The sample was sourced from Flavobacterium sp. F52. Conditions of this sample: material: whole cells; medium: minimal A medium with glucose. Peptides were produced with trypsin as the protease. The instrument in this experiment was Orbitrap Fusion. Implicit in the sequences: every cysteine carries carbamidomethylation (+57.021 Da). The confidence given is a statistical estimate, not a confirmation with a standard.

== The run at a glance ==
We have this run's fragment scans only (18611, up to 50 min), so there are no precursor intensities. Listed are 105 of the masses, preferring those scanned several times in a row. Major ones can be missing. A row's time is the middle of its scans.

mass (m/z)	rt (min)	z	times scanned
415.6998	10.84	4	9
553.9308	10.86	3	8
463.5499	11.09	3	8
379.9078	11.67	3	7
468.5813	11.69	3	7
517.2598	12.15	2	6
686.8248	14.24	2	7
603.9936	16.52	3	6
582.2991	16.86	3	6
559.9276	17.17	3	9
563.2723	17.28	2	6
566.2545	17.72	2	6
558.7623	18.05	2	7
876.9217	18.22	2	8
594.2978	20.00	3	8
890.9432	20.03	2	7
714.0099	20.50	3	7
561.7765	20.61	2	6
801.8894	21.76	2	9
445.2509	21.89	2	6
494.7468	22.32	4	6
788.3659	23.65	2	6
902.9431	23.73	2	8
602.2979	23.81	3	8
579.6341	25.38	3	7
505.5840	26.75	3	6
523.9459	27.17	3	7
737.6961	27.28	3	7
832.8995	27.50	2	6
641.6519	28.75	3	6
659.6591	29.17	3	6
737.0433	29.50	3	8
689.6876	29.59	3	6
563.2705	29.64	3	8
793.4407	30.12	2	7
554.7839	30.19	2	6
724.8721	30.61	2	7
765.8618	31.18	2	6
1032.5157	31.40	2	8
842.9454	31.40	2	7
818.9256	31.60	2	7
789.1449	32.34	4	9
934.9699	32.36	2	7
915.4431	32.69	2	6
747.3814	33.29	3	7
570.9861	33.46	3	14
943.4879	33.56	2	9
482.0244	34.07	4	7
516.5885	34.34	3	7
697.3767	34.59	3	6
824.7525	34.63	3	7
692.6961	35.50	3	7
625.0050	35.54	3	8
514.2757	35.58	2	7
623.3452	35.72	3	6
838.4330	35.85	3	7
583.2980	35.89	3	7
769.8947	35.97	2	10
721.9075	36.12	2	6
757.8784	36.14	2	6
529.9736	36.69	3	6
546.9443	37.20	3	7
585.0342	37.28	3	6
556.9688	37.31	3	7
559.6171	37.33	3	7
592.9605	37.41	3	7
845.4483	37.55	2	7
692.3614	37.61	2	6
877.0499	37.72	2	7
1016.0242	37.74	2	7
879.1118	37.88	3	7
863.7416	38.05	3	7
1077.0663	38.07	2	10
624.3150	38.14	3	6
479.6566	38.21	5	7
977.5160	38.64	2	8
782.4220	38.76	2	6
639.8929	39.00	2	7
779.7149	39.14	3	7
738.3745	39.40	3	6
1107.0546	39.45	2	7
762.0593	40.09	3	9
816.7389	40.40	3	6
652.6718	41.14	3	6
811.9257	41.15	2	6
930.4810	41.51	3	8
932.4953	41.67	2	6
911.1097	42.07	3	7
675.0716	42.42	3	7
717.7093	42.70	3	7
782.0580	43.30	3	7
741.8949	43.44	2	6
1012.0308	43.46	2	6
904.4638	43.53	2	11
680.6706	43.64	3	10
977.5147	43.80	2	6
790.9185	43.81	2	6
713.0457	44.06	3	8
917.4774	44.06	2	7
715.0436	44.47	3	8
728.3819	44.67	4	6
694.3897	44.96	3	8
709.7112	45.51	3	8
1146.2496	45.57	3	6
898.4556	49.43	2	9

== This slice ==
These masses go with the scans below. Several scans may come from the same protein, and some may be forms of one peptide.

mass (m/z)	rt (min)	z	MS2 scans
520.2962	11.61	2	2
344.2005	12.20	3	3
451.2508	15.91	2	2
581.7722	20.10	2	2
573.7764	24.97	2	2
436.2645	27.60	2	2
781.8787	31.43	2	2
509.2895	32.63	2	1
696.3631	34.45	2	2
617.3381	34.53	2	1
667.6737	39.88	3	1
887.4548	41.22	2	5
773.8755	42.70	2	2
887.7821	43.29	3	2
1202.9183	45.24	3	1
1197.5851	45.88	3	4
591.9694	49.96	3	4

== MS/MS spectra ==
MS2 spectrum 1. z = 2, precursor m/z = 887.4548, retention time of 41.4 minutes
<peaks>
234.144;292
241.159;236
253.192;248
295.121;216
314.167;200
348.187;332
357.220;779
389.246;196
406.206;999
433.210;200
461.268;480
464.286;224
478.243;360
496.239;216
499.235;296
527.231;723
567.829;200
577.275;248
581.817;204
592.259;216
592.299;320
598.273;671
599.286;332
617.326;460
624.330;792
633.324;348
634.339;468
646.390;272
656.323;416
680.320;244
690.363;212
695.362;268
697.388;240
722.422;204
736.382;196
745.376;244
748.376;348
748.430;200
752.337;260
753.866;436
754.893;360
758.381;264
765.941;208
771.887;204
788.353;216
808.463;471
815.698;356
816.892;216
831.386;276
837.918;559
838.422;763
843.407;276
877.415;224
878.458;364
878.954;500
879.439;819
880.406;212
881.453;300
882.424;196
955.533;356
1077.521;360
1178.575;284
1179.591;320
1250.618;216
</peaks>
Identified fragments:
234.14 → y2+
348.19 → y3+
357.22 → b3+
461.27 → y4+
624.33 → y5+
633.32 → b5+
695.36 → y6+
808.46 → y7+
837.92 → y14++
838.42 → y14++ isotope
878.46 → parent-H2O++
878.95 → parent-NH3++
955.53 → y8+
Peptide: VKEFEADFIAYLNSK
Conf.: 0.50
Could also be: VKEFEADFLAYLNSK (prob. 0.50)
The sequence fits with Ile and with Leu.

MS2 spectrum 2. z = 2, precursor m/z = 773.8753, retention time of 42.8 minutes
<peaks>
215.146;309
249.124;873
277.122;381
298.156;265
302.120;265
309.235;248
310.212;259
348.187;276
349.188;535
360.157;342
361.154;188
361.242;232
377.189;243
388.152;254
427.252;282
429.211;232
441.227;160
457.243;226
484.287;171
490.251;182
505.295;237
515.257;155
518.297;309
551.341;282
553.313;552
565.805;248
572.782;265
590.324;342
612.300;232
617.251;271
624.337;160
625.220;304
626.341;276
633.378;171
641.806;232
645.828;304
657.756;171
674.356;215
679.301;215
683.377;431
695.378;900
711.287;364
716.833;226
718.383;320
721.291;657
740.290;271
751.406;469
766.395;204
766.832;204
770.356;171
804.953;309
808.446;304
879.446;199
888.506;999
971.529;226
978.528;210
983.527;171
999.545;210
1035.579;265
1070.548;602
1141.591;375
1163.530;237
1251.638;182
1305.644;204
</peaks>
Identified fragments:
249.12 → a2+
277.12 → b2+
348.19 → y3+
388.15 → b3-H2O+
624.34 → y5+
695.38 → y6+
721.29 → b6-H2O+
808.45 → y7+
1070.55 → y9+
1141.59 → y10+
Peptide: EFEADFIAYLNSK
Conf.: 0.50
Could also be: EFEADFLAYLNSK (prob. 0.50)
The sequence fits with Ile and with Leu.

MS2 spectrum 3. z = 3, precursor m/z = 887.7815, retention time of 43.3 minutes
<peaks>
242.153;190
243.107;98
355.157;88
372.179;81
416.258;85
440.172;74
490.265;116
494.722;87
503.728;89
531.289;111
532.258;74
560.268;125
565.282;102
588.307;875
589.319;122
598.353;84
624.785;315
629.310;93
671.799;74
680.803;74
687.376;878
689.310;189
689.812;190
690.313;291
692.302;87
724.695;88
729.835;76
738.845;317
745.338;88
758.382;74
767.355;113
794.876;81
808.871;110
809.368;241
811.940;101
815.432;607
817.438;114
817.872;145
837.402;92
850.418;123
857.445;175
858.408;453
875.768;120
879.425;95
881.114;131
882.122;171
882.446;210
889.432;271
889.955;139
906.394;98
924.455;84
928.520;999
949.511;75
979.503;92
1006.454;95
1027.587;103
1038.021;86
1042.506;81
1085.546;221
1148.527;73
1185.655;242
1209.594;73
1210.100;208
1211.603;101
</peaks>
Identified fragments:
416.26 → y4+
531.29 → y5+
588.31 → y6+
687.38 → y7+
690.31 → b6+
815.43 → y8+
928.52 → y9+
1006.45 → b10+
1027.59 → y10+
1185.66 → y12+
Peptide: QVEGFESGATLEEVGTVLQVGDGIAR
Conf.: 0.90

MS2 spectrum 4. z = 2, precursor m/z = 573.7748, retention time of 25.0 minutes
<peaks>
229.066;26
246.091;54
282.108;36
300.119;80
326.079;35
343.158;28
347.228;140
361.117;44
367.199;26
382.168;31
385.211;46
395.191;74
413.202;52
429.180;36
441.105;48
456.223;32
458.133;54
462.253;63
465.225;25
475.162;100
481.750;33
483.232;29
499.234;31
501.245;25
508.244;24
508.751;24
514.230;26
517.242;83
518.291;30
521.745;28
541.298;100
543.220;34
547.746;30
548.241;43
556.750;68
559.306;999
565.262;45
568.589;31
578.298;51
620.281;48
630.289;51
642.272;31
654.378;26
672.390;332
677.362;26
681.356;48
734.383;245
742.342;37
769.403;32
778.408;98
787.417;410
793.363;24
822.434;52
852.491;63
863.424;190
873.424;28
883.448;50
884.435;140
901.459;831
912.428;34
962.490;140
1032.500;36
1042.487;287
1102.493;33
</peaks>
Identified fragments:
229.07 → b2-NH3+
246.09 → b2+
282.11 → PDS-H2O internal
300.12 → PDS internal
343.16 → NDL internal
347.23 → y3+
361.12 → MND internal
385.21 → y7-H2O++
413.20 → LPDS internal
458.13 → b4-NH3+
462.25 → y4+
475.16 → b4+
508.24 → y9-NH3++
541.30 → y5-H2O+
559.31 → y5+
565.26 → parent-NH3++
654.38 → y6-H2O+
672.39 → y6+
769.40 → y7-H2O+
787.42 → y7+
883.45 → y8-H2O+
884.44 → y8-NH3+
901.46 → y8+
1032.50 → y9+
Peptide: NMNDLPDSIK
Conf.: 0.75
Could also be: NMNDLPDSLK (prob. 0.25)
The sequence fits with Ile and with Leu.

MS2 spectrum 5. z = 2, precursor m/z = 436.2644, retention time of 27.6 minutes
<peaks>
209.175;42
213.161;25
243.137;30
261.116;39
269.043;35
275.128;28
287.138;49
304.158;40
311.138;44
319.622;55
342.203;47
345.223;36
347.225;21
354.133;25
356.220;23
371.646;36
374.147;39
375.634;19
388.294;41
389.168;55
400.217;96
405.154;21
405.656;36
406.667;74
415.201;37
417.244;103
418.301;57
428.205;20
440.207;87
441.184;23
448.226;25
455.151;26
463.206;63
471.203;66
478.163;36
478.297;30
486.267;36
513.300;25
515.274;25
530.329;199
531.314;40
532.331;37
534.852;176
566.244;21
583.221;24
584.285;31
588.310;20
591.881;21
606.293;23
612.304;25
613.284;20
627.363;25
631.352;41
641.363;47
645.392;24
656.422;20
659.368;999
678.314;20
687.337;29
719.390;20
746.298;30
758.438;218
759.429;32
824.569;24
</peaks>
Identified fragments:
213.16 → b2+
287.14 → y2-NH3+
304.16 → y2+
342.20 → b3+
400.22 → y3-NH3+
417.24 → y3+
513.30 → y4-NH3+
530.33 → y4+
641.36 → y5-H2O+
659.37 → y5+
758.44 → y6+
Peptide: LVEILER
Conf.: 0.65
Could also be: LVEIIER (prob. 0.30)
The sequence fits with Ile and with Leu.

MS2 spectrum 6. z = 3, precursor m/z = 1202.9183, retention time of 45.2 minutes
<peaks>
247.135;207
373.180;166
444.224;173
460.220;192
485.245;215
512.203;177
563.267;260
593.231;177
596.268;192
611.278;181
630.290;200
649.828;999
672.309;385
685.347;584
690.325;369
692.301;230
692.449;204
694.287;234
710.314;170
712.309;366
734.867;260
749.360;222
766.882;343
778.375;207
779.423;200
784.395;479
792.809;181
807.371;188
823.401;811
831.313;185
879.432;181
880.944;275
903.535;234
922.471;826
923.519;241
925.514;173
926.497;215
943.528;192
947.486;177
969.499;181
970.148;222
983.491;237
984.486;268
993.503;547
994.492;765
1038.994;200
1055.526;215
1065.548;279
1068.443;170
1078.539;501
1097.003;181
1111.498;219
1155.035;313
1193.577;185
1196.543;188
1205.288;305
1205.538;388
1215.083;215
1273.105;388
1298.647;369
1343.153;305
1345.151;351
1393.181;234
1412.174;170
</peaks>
Identified fragments:
444.22 → PFAGA internal
485.25 → y3+
593.23 → b6-H2O+
649.83 → y12++
685.35 → y13++
690.33 → PMQVYA internal
692.30 → b7-H2O+
710.31 → b7+
766.88 → y14++
784.40 → y6+
823.40 → b8+
922.47 → b9+
983.49 → y9+
984.49 → y9+ isotope
993.50 → b10+
994.49 → y18++
1078.54 → y20++
1215.08 → y23++
1298.65 → y12+
1343.15 → y26++
Peptide: GAM(+15.99)AYTVIVAANASDPAPMQVYAPFAGAAIGEYFR
Conf.: 0.90

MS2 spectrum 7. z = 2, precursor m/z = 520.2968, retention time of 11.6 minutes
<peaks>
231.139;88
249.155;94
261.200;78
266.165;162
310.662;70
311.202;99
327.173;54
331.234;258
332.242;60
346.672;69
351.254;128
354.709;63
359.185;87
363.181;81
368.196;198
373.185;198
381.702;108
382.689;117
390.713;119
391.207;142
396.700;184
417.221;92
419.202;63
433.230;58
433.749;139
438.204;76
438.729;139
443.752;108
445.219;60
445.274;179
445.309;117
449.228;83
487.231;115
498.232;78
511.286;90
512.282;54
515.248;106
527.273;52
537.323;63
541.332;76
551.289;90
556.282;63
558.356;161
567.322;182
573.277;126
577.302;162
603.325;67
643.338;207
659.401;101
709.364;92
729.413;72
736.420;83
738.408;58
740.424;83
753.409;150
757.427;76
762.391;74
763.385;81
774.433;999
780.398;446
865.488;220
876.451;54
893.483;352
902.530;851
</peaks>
Identified fragments:
266.17 → b2+
331.23 → y3+
346.67 → b6-NH3++
363.18 → b3-H2O+
381.70 → b7-H2O++
438.73 → b8-NH3++
445.27 → y4+
511.29 → parent-H2O++
541.33 → y5-NH3+
558.36 → y5+
577.30 → b5-H2O+
659.40 → y6+
709.36 → b6+
762.39 → b7-H2O+
763.39 → b7-NH3+
774.43 → y7+
780.40 → b7+
865.49 → a8+
876.45 → b8-NH3+
893.48 → b8+
902.53 → y8+
Peptide: HKDTLNALK
Conf.: 0.99

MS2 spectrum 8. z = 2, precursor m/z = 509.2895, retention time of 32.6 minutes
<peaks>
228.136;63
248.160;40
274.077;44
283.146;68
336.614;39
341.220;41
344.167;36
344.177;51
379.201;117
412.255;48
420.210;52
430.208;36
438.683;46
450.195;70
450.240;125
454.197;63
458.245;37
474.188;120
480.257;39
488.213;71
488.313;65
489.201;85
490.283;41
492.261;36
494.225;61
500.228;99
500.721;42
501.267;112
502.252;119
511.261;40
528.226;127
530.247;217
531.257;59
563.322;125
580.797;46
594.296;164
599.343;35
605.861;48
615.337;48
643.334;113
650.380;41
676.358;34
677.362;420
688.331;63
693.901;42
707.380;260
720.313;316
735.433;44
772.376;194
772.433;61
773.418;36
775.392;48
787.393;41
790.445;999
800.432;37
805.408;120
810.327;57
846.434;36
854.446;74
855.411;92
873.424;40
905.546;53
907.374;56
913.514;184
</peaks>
Identified fragments:
228.14 → b2+
248.16 → y2+
341.22 → b3+
379.20 → y3+
412.26 → INLA internal
450.24 → y4+
563.32 → y5+
677.36 → y6+
772.43 → y7-H2O+
773.42 → y7-NH3+
790.45 → y7+
854.45 → b8-NH3+
Peptide: NIINLAMTK
Conf.: 0.99

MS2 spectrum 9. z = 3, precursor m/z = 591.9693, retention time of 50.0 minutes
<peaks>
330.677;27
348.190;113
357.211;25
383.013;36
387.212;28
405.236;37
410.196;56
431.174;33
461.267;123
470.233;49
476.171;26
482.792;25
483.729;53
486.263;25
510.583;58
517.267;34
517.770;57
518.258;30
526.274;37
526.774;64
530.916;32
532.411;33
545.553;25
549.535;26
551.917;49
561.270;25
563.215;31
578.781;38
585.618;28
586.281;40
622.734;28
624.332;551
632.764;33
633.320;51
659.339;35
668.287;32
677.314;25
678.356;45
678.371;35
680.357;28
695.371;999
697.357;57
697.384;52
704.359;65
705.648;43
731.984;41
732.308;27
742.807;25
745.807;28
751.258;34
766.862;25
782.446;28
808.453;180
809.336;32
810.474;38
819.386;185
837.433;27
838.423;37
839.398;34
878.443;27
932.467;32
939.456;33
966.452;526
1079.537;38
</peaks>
Identified fragments:
348.19 → y3+
357.21 → b3+
410.20 → b7++
461.27 → y4+
483.73 → b8++
486.26 → b4-H2O+
526.77 → y9-H2O++
624.33 → y5+
633.32 → b5+
695.37 → y6+
704.36 → b6+
808.45 → y7+
819.39 → b7+
966.45 → b8+
1079.54 → b9+
Peptide: VKEFEADFIAYLNSK
Conf.: 0.50
Could also be: VKEFEADFLAYLNSK (prob. 0.50)
The sequence fits with Ile and with Leu.

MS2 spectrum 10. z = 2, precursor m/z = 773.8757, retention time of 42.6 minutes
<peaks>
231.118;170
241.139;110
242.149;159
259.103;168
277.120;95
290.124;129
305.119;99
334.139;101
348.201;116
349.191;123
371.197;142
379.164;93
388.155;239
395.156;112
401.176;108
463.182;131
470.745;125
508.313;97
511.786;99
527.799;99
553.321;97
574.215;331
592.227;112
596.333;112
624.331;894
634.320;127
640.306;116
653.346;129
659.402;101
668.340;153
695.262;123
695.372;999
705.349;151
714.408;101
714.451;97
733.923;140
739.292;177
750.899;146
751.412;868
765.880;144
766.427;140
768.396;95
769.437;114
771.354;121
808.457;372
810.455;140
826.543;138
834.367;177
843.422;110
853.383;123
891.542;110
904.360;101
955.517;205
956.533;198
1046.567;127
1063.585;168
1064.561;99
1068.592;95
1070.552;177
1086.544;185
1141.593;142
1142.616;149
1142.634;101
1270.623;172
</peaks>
Identified fragments:
259.10 → b2-H2O+
277.12 → b2+
334.14 → ADF internal
388.16 → b3-H2O+
463.18 → FEAD internal
574.22 → b5-H2O+
592.23 → b5+
624.33 → y5+
695.37 → y6+
739.29 → b6+
808.46 → y7+
834.37 → b7-H2O+
955.52 → y8+
1070.55 → y9+
1141.59 → y10+
1270.62 → y11+
Peptide: EFEADFIAYLNSK
Conf.: 0.50
Could also be: EFEADFLAYLNSK (prob. 0.50)
The sequence fits with Ile and with Leu.

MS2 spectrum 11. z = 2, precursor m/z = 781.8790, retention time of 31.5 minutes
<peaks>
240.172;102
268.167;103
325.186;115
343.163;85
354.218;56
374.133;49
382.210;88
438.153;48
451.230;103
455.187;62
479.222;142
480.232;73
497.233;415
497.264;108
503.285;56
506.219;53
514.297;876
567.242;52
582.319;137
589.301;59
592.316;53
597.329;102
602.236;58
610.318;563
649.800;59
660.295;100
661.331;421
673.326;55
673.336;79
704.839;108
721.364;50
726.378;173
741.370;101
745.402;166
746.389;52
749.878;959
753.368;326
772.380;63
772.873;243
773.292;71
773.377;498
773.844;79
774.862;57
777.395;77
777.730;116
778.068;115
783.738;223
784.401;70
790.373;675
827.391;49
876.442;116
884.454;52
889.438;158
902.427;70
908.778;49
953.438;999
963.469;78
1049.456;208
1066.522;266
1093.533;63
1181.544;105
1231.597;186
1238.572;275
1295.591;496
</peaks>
Identified fragments:
240.17 → a3+
268.17 → b3+
325.19 → b4+
343.16 → IGGD internal
382.21 → b5+
479.22 → b6-H2O+
497.23 → b6+
497.26 → y4-NH3+
514.30 → y4+
582.32 → a7+
592.32 → b7-H2O+
610.32 → b7+
661.33 → y5+
704.84 → y12++
721.36 → y13-CH4SO++
726.38 → y6-CH4SO+
749.88 → parent-CH4SO++
753.37 → y13++
772.87 → parent-H2O++
773.38 → b8+
790.37 → y6+
889.44 → y7-CH4SO+
902.43 → b9+
953.44 → y7+
1049.46 → b10+
1066.52 → y8+
1181.54 → y9+
1231.60 → y11-CH4SO+
1238.57 → y10+
1295.59 → y11+
Peptide: GPIGGDLYEM(+15.99)PLER
Conf.: 0.99

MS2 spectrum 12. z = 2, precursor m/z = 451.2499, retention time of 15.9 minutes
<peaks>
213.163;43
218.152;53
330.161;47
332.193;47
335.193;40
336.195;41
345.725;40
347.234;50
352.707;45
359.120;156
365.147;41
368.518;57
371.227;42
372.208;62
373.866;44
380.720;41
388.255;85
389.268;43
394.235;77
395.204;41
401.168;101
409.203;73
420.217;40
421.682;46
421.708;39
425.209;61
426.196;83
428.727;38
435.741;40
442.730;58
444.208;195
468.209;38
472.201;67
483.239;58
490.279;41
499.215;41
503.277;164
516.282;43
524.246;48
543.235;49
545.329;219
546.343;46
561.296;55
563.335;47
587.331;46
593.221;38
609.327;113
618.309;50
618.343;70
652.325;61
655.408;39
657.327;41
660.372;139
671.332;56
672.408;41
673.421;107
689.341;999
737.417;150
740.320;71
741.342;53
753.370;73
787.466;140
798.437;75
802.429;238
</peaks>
Identified fragments:
213.16 → b2+
218.15 → y2+
359.12 → ADDG internal
371.23 → y4-NH3+
388.26 → y4+
401.17 → DDGI internal
503.28 → y5+
618.31 → y6+
671.33 → y7-H2O+
689.34 → y7+
802.43 → y8+
Peptide: VIADDGIAK
Conf.: 0.99

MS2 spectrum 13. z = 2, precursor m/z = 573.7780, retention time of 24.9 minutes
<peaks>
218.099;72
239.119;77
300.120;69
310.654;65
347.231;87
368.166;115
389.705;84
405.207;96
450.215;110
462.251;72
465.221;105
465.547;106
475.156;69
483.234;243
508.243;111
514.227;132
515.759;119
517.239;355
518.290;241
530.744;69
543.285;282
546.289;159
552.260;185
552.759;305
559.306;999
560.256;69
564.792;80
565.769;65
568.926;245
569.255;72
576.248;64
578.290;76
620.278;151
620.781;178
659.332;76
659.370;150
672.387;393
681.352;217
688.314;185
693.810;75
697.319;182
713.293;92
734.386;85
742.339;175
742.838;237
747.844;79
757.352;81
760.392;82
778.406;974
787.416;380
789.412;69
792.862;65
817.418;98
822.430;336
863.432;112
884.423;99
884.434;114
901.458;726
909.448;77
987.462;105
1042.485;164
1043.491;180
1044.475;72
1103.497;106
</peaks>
Identified fragments:
218.10 → a2+
347.23 → y3+
462.25 → y4+
475.16 → b4+
508.24 → y9-NH3++
559.31 → y5+
672.39 → y6+
787.42 → y7+
884.43 → y8-NH3+
901.46 → y8+
Peptide: NMNDLPDSIK
Conf.: 0.75
Could also be: NMNDLPDSLK (prob. 0.25)
The sequence fits with Ile and with Leu.

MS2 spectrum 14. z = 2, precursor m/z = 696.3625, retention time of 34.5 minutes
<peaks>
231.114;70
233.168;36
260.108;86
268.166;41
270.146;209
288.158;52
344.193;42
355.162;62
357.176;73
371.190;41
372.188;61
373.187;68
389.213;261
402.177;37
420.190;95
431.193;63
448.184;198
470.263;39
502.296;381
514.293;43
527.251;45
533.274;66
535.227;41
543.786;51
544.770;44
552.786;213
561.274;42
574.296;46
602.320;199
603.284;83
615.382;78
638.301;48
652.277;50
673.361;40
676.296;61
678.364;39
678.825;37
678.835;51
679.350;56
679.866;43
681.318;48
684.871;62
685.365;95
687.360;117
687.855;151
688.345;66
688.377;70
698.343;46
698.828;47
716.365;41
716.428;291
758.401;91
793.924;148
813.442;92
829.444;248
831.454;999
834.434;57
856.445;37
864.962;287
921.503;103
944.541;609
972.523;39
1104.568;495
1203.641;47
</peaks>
Identified fragments:
260.11 → VC internal
270.15 → b3-H2O+
288.16 → b3+
372.19 → y3-NH3+
373.19 → VCI internal
389.21 → y3+
420.19 → a4+
448.18 → b4+
502.30 → y4+
533.27 → a5+
543.79 → y9-H2O++
552.79 → y9++
561.27 → b5+
602.32 → y10++
615.38 → y5+
676.30 → b6+
687.36 → parent-H2O++
687.86 → parent-NH3++
716.43 → y6+
813.44 → y7-H2O+
831.45 → y7+
944.54 → y8+
1104.57 → y9+
1203.64 → y10+
Peptide: STVCIDTIINQK
Conf.: 0.40
Could also be: STVCIDTILNQK (prob. 0.40); STVCLDTIINQK (prob. 0.15)
The sequence fits with Ile and with Leu.

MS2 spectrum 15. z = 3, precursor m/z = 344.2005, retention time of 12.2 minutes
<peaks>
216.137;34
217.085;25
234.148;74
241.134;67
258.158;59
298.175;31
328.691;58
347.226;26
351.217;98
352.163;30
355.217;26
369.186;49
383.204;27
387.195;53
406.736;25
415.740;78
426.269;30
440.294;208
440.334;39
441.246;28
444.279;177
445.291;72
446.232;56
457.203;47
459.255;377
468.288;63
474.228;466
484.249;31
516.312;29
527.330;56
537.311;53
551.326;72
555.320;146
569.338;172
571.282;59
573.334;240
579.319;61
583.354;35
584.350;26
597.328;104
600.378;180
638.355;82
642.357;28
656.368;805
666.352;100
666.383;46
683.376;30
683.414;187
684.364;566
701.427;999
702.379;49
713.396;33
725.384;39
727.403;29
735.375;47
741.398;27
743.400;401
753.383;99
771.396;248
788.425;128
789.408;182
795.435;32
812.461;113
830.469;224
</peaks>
Identified fragments:
234.15 → y2+
298.18 → PLS internal
347.23 → y3+
351.22 → y6++
369.19 → ETR-H2O internal
387.20 → ETR internal
406.74 → y7-H2O++
415.74 → y7++
426.27 → y4-H2O+
444.28 → y4+
459.26 → y8++
468.29 → TRPL internal
474.23 → SETR internal
484.25 → ETRP internal
583.35 → y5-NH3+
600.38 → y5+
656.37 → a6+
666.35 → b6-H2O+
683.41 → y6-H2O+
684.36 → b6+
701.43 → y6+
812.46 → y7-H2O+
830.47 → y7+
Peptide: ISETRPLSK
Conf.: 0.99

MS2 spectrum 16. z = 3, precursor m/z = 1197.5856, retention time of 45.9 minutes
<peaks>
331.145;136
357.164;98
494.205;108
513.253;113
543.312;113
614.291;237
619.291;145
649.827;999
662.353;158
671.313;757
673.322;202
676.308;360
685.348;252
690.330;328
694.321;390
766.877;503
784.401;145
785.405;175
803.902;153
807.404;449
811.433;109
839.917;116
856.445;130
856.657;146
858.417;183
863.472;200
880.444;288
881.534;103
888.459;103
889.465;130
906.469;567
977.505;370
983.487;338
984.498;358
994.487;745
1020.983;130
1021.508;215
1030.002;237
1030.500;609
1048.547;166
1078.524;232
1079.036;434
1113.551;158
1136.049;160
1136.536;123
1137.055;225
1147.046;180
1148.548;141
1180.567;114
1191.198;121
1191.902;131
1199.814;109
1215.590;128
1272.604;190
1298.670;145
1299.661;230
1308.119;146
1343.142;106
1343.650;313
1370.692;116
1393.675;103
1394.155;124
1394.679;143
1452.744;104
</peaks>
Against scan 6, this peptide measures about 16.00 Da lighter. The peaks in common include scan 6's y9+, y12+, y12++, y13++, y14++, y18++, y20++ and y26++. Moved by the same mass: that scan's b7+ to 694.32, b8+ to 807.40, b9+ to 906.47, b10+ to 977.51.
Identified fragments:
331.15 → b4+
494.21 → b5+
614.29 → y4+
619.29 → PMQVY internal
649.83 → y12++
671.31 → y5+
676.31 → b7-H2O+
685.35 → y13++
690.33 → PMQVYA internal
694.32 → b7+
766.88 → y14++
784.40 → y6+
807.40 → b8+
880.44 → y16++
888.46 → b9-H2O+
906.47 → b9+
977.51 → b10+
983.49 → y9+
984.50 → y9+ isotope
994.49 → y18++
1021.51 → y19-NH3++
1030.00 → y19++
1048.55 → b11+
1078.52 → y20++
1136.05 → y21++
1191.90 → parent-NH3+++
1298.67 → y12+
1343.14 → y26++
1343.65 → y26++ isotope
Peptide: GAMAYTVIVAANASDPAPMQVYAPFAGAAIGEYFR
Conf.: 0.99

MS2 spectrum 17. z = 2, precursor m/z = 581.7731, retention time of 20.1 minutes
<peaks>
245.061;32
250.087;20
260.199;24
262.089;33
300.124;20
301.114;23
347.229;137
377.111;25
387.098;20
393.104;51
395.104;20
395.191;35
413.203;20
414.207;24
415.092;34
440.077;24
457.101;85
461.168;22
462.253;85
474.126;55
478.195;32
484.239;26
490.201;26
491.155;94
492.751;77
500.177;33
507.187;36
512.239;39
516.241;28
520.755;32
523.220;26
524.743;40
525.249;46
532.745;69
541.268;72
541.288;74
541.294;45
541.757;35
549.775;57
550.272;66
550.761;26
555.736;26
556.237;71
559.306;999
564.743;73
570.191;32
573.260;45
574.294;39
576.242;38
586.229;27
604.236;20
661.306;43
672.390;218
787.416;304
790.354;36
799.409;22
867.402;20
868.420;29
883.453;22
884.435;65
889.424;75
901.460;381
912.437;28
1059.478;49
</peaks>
Identified fragments:
245.06 → b2-NH3+
260.20 → y2+
262.09 → b2+
347.23 → y3+
377.11 → M(+15.99)ND internal
413.20 → LPDS internal
462.25 → y4+
474.13 → b4-NH3+
491.16 → b4+
492.75 → y9-CH4SO++
516.24 → y9-NH3++
524.74 → y9++
525.25 → y9++ isotope
541.29 → y5-H2O+
549.78 → parent-CH4SO++
550.27 → parent-CH4SO++ isotope
559.31 → y5+
573.26 → parent-NH3++
576.24 → a5+
586.23 → b5-H2O+
604.24 → b5+
672.39 → y6+
787.42 → y7+
883.45 → y8-H2O+
884.44 → y8-NH3+
901.46 → y8+
Peptide: NM(+15.99)NDLPDSIK
Conf.: 0.75
Could also be: NM(+15.99)NDLPDSLK (prob. 0.25)
The sequence fits with Ile and with Leu.

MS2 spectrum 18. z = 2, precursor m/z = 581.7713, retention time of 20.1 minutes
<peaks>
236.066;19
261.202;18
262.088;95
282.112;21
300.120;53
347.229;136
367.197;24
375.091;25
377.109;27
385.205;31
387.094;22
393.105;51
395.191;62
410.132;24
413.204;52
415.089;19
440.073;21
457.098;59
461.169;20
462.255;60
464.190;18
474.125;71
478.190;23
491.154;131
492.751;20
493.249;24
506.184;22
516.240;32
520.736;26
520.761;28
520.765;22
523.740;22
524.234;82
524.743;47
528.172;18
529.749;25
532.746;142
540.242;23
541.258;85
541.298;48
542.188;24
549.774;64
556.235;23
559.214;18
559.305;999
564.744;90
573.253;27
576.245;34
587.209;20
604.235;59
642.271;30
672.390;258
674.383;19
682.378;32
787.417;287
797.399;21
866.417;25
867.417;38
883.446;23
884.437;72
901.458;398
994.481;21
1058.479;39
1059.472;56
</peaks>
Identified fragments:
262.09 → b2+
300.12 → PDS internal
347.23 → y3+
377.11 → M(+15.99)ND internal
385.21 → y7-H2O++
413.20 → LPDS internal
462.26 → y4+
474.13 → b4-NH3+
491.15 → b4+
516.24 → y9-NH3++
540.24 → b5-CH4SO+
541.30 → y5-H2O+
549.77 → parent-CH4SO++
559.31 → y5+
573.25 → parent-NH3++
576.25 → a5+
587.21 → b5-NH3+
604.24 → b5+
672.39 → y6+
787.42 → y7+
883.45 → y8-H2O+
884.44 → y8-NH3+
901.46 → y8+
Peptide: NM(+15.99)NDLPDSIK
Conf.: 0.75
Could also be: NM(+15.99)NDLPDSLK (prob. 0.25)
The sequence fits with Ile and with Leu.

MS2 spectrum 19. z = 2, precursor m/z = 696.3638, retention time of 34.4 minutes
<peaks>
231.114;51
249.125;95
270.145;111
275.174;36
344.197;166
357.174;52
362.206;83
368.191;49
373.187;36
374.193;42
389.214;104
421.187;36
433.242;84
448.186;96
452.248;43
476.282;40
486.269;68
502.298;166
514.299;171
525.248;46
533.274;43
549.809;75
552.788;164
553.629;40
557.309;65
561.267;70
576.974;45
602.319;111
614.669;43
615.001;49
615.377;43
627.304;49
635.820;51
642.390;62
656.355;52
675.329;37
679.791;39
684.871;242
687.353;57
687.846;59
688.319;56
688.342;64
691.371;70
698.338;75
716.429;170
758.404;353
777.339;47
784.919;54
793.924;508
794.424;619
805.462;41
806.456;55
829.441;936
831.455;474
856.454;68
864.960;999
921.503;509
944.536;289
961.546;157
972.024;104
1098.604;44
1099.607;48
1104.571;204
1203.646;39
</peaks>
Identified fragments:
270.15 → b3-H2O+
275.17 → y2+
373.19 → VCI internal
389.21 → y3+
448.19 → b4+
502.30 → y4+
533.27 → a5+
552.79 → y9++
561.27 → b5+
602.32 → y10++
615.38 → y5+
687.35 → parent-H2O++
687.85 → parent-NH3++
688.34 → parent-NH3++ isotope
716.43 → y6+
777.34 → b7+
831.46 → y7+
944.54 → y8+
1104.57 → y9+
1203.65 → y10+
Peptide: STVCIDTIINQK
Conf.: 0.40
Could also be: STVCIDTILNQK (prob. 0.40); STVCLDTIINQK (prob. 0.15)
The sequence fits with Ile and with Leu.

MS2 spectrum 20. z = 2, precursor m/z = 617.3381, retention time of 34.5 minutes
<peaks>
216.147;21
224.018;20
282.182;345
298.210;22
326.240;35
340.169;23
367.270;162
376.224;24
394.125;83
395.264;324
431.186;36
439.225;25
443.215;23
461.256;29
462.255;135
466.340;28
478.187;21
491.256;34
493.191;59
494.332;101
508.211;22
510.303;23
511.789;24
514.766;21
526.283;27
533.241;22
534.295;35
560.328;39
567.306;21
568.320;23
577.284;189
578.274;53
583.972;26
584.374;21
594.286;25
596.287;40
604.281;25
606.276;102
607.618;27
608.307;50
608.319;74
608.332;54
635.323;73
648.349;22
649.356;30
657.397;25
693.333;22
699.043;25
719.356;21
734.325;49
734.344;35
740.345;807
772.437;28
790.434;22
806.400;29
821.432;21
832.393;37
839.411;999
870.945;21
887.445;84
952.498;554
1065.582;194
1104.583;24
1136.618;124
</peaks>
Identified fragments:
282.18 → b3+
298.21 → ALI internal
326.24 → LIV internal
367.27 → a4+
376.22 → IVY internal
394.13 → YDD internal
395.26 → b4+
462.26 → y4+
466.34 → a5+
493.19 → VYDD internal
494.33 → b5+
577.28 → y5+
608.33 → parent-H2O++
657.40 → b6+
740.35 → y6+
839.41 → y7+
887.45 → b8+
952.50 → y8+
1065.58 → y9+
1136.62 → y10+
Peptide: PALIVYDDLSK
Conf.: 0.99

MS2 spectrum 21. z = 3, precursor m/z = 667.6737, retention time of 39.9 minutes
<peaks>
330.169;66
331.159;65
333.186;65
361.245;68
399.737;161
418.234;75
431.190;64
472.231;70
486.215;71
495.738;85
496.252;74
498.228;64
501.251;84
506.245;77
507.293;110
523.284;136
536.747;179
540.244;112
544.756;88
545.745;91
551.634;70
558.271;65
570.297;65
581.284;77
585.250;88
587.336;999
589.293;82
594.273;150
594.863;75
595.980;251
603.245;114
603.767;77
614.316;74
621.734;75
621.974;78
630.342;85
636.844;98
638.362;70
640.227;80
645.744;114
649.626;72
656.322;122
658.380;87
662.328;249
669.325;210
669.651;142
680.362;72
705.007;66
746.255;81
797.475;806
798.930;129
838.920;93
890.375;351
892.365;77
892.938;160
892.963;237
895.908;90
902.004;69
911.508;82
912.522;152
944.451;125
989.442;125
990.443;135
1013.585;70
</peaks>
Identified fragments:
361.25 → y3+
486.22 → b10-H2O++
536.75 → b11-H2O++
545.75 → b11++
587.34 → y5+
797.48 → y7+
890.38 → b9+
911.51 → y8+
989.44 → b10+
990.44 → b10+ isotope
Peptide: GSGAHGFFEVTNPIPELTK
Conf.: 0.90

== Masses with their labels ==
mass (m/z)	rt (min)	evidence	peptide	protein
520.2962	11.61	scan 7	HKDTLNALK	atpA
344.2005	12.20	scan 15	ISETRPLSK	rpsQ
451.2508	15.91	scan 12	VIADDGIAK	atpA
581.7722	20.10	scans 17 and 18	NM(+15.99)NDLPDSIK (I or L uncertain)	atpA
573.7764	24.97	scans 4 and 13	NMNDLPDSIK (I or L uncertain)	atpA
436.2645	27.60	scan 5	LVEILER (I or L uncertain)	rpsQ
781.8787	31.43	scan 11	GPIGGDLYEM(+15.99)PLER	atpA
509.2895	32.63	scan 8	NIINLAMTK	-
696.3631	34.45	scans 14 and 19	STVCIDTIINQK (I or L uncertain)	atpA
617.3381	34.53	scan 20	PALIVYDDLSK	atpA
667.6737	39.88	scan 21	GSGAHGFFEVTNPIPELTK	-
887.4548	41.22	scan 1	VKEFEADFIAYLNSK (I or L uncertain)	atpA
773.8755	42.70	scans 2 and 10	EFEADFIAYLNSK (I or L uncertain)	atpA
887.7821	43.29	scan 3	QVEGFESGATLEEVGTVLQVGDGIAR	atpA
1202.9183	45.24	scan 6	GAM(+15.99)AYTVIVAANASDPAPMQVYAPFAGAAIGEYFR	atpA
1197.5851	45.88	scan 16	GAMAYTVIVAANASDPAPMQVYAPFAGAAIGEYFR	atpA
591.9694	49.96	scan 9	VKEFEADFIAYLNSK (I or L uncertain)	atpA

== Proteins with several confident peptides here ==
- Scans 1, 2, 3, 4, 6, 7, 9, 10, 11, 12, 13, 14, 16, 17, 18, 19 and 20: 10 peptides of ATP synthase subunit alpha (atpA, A0A444W1Z4, Flavobacterium anhuiense). These scans cover residues 16-41, 120-133, 178-189, 223-257, 262-272, 311-329 and 478-501 of its 525 residues.
- Scans 5 and 15: 2 peptides of Small ribosomal subunit protein uS17 (rpsQ, A0A1G5J755, Flavobacterium anhuiense). These scans cover residues 64-72 and 78-84 of its 86 residues.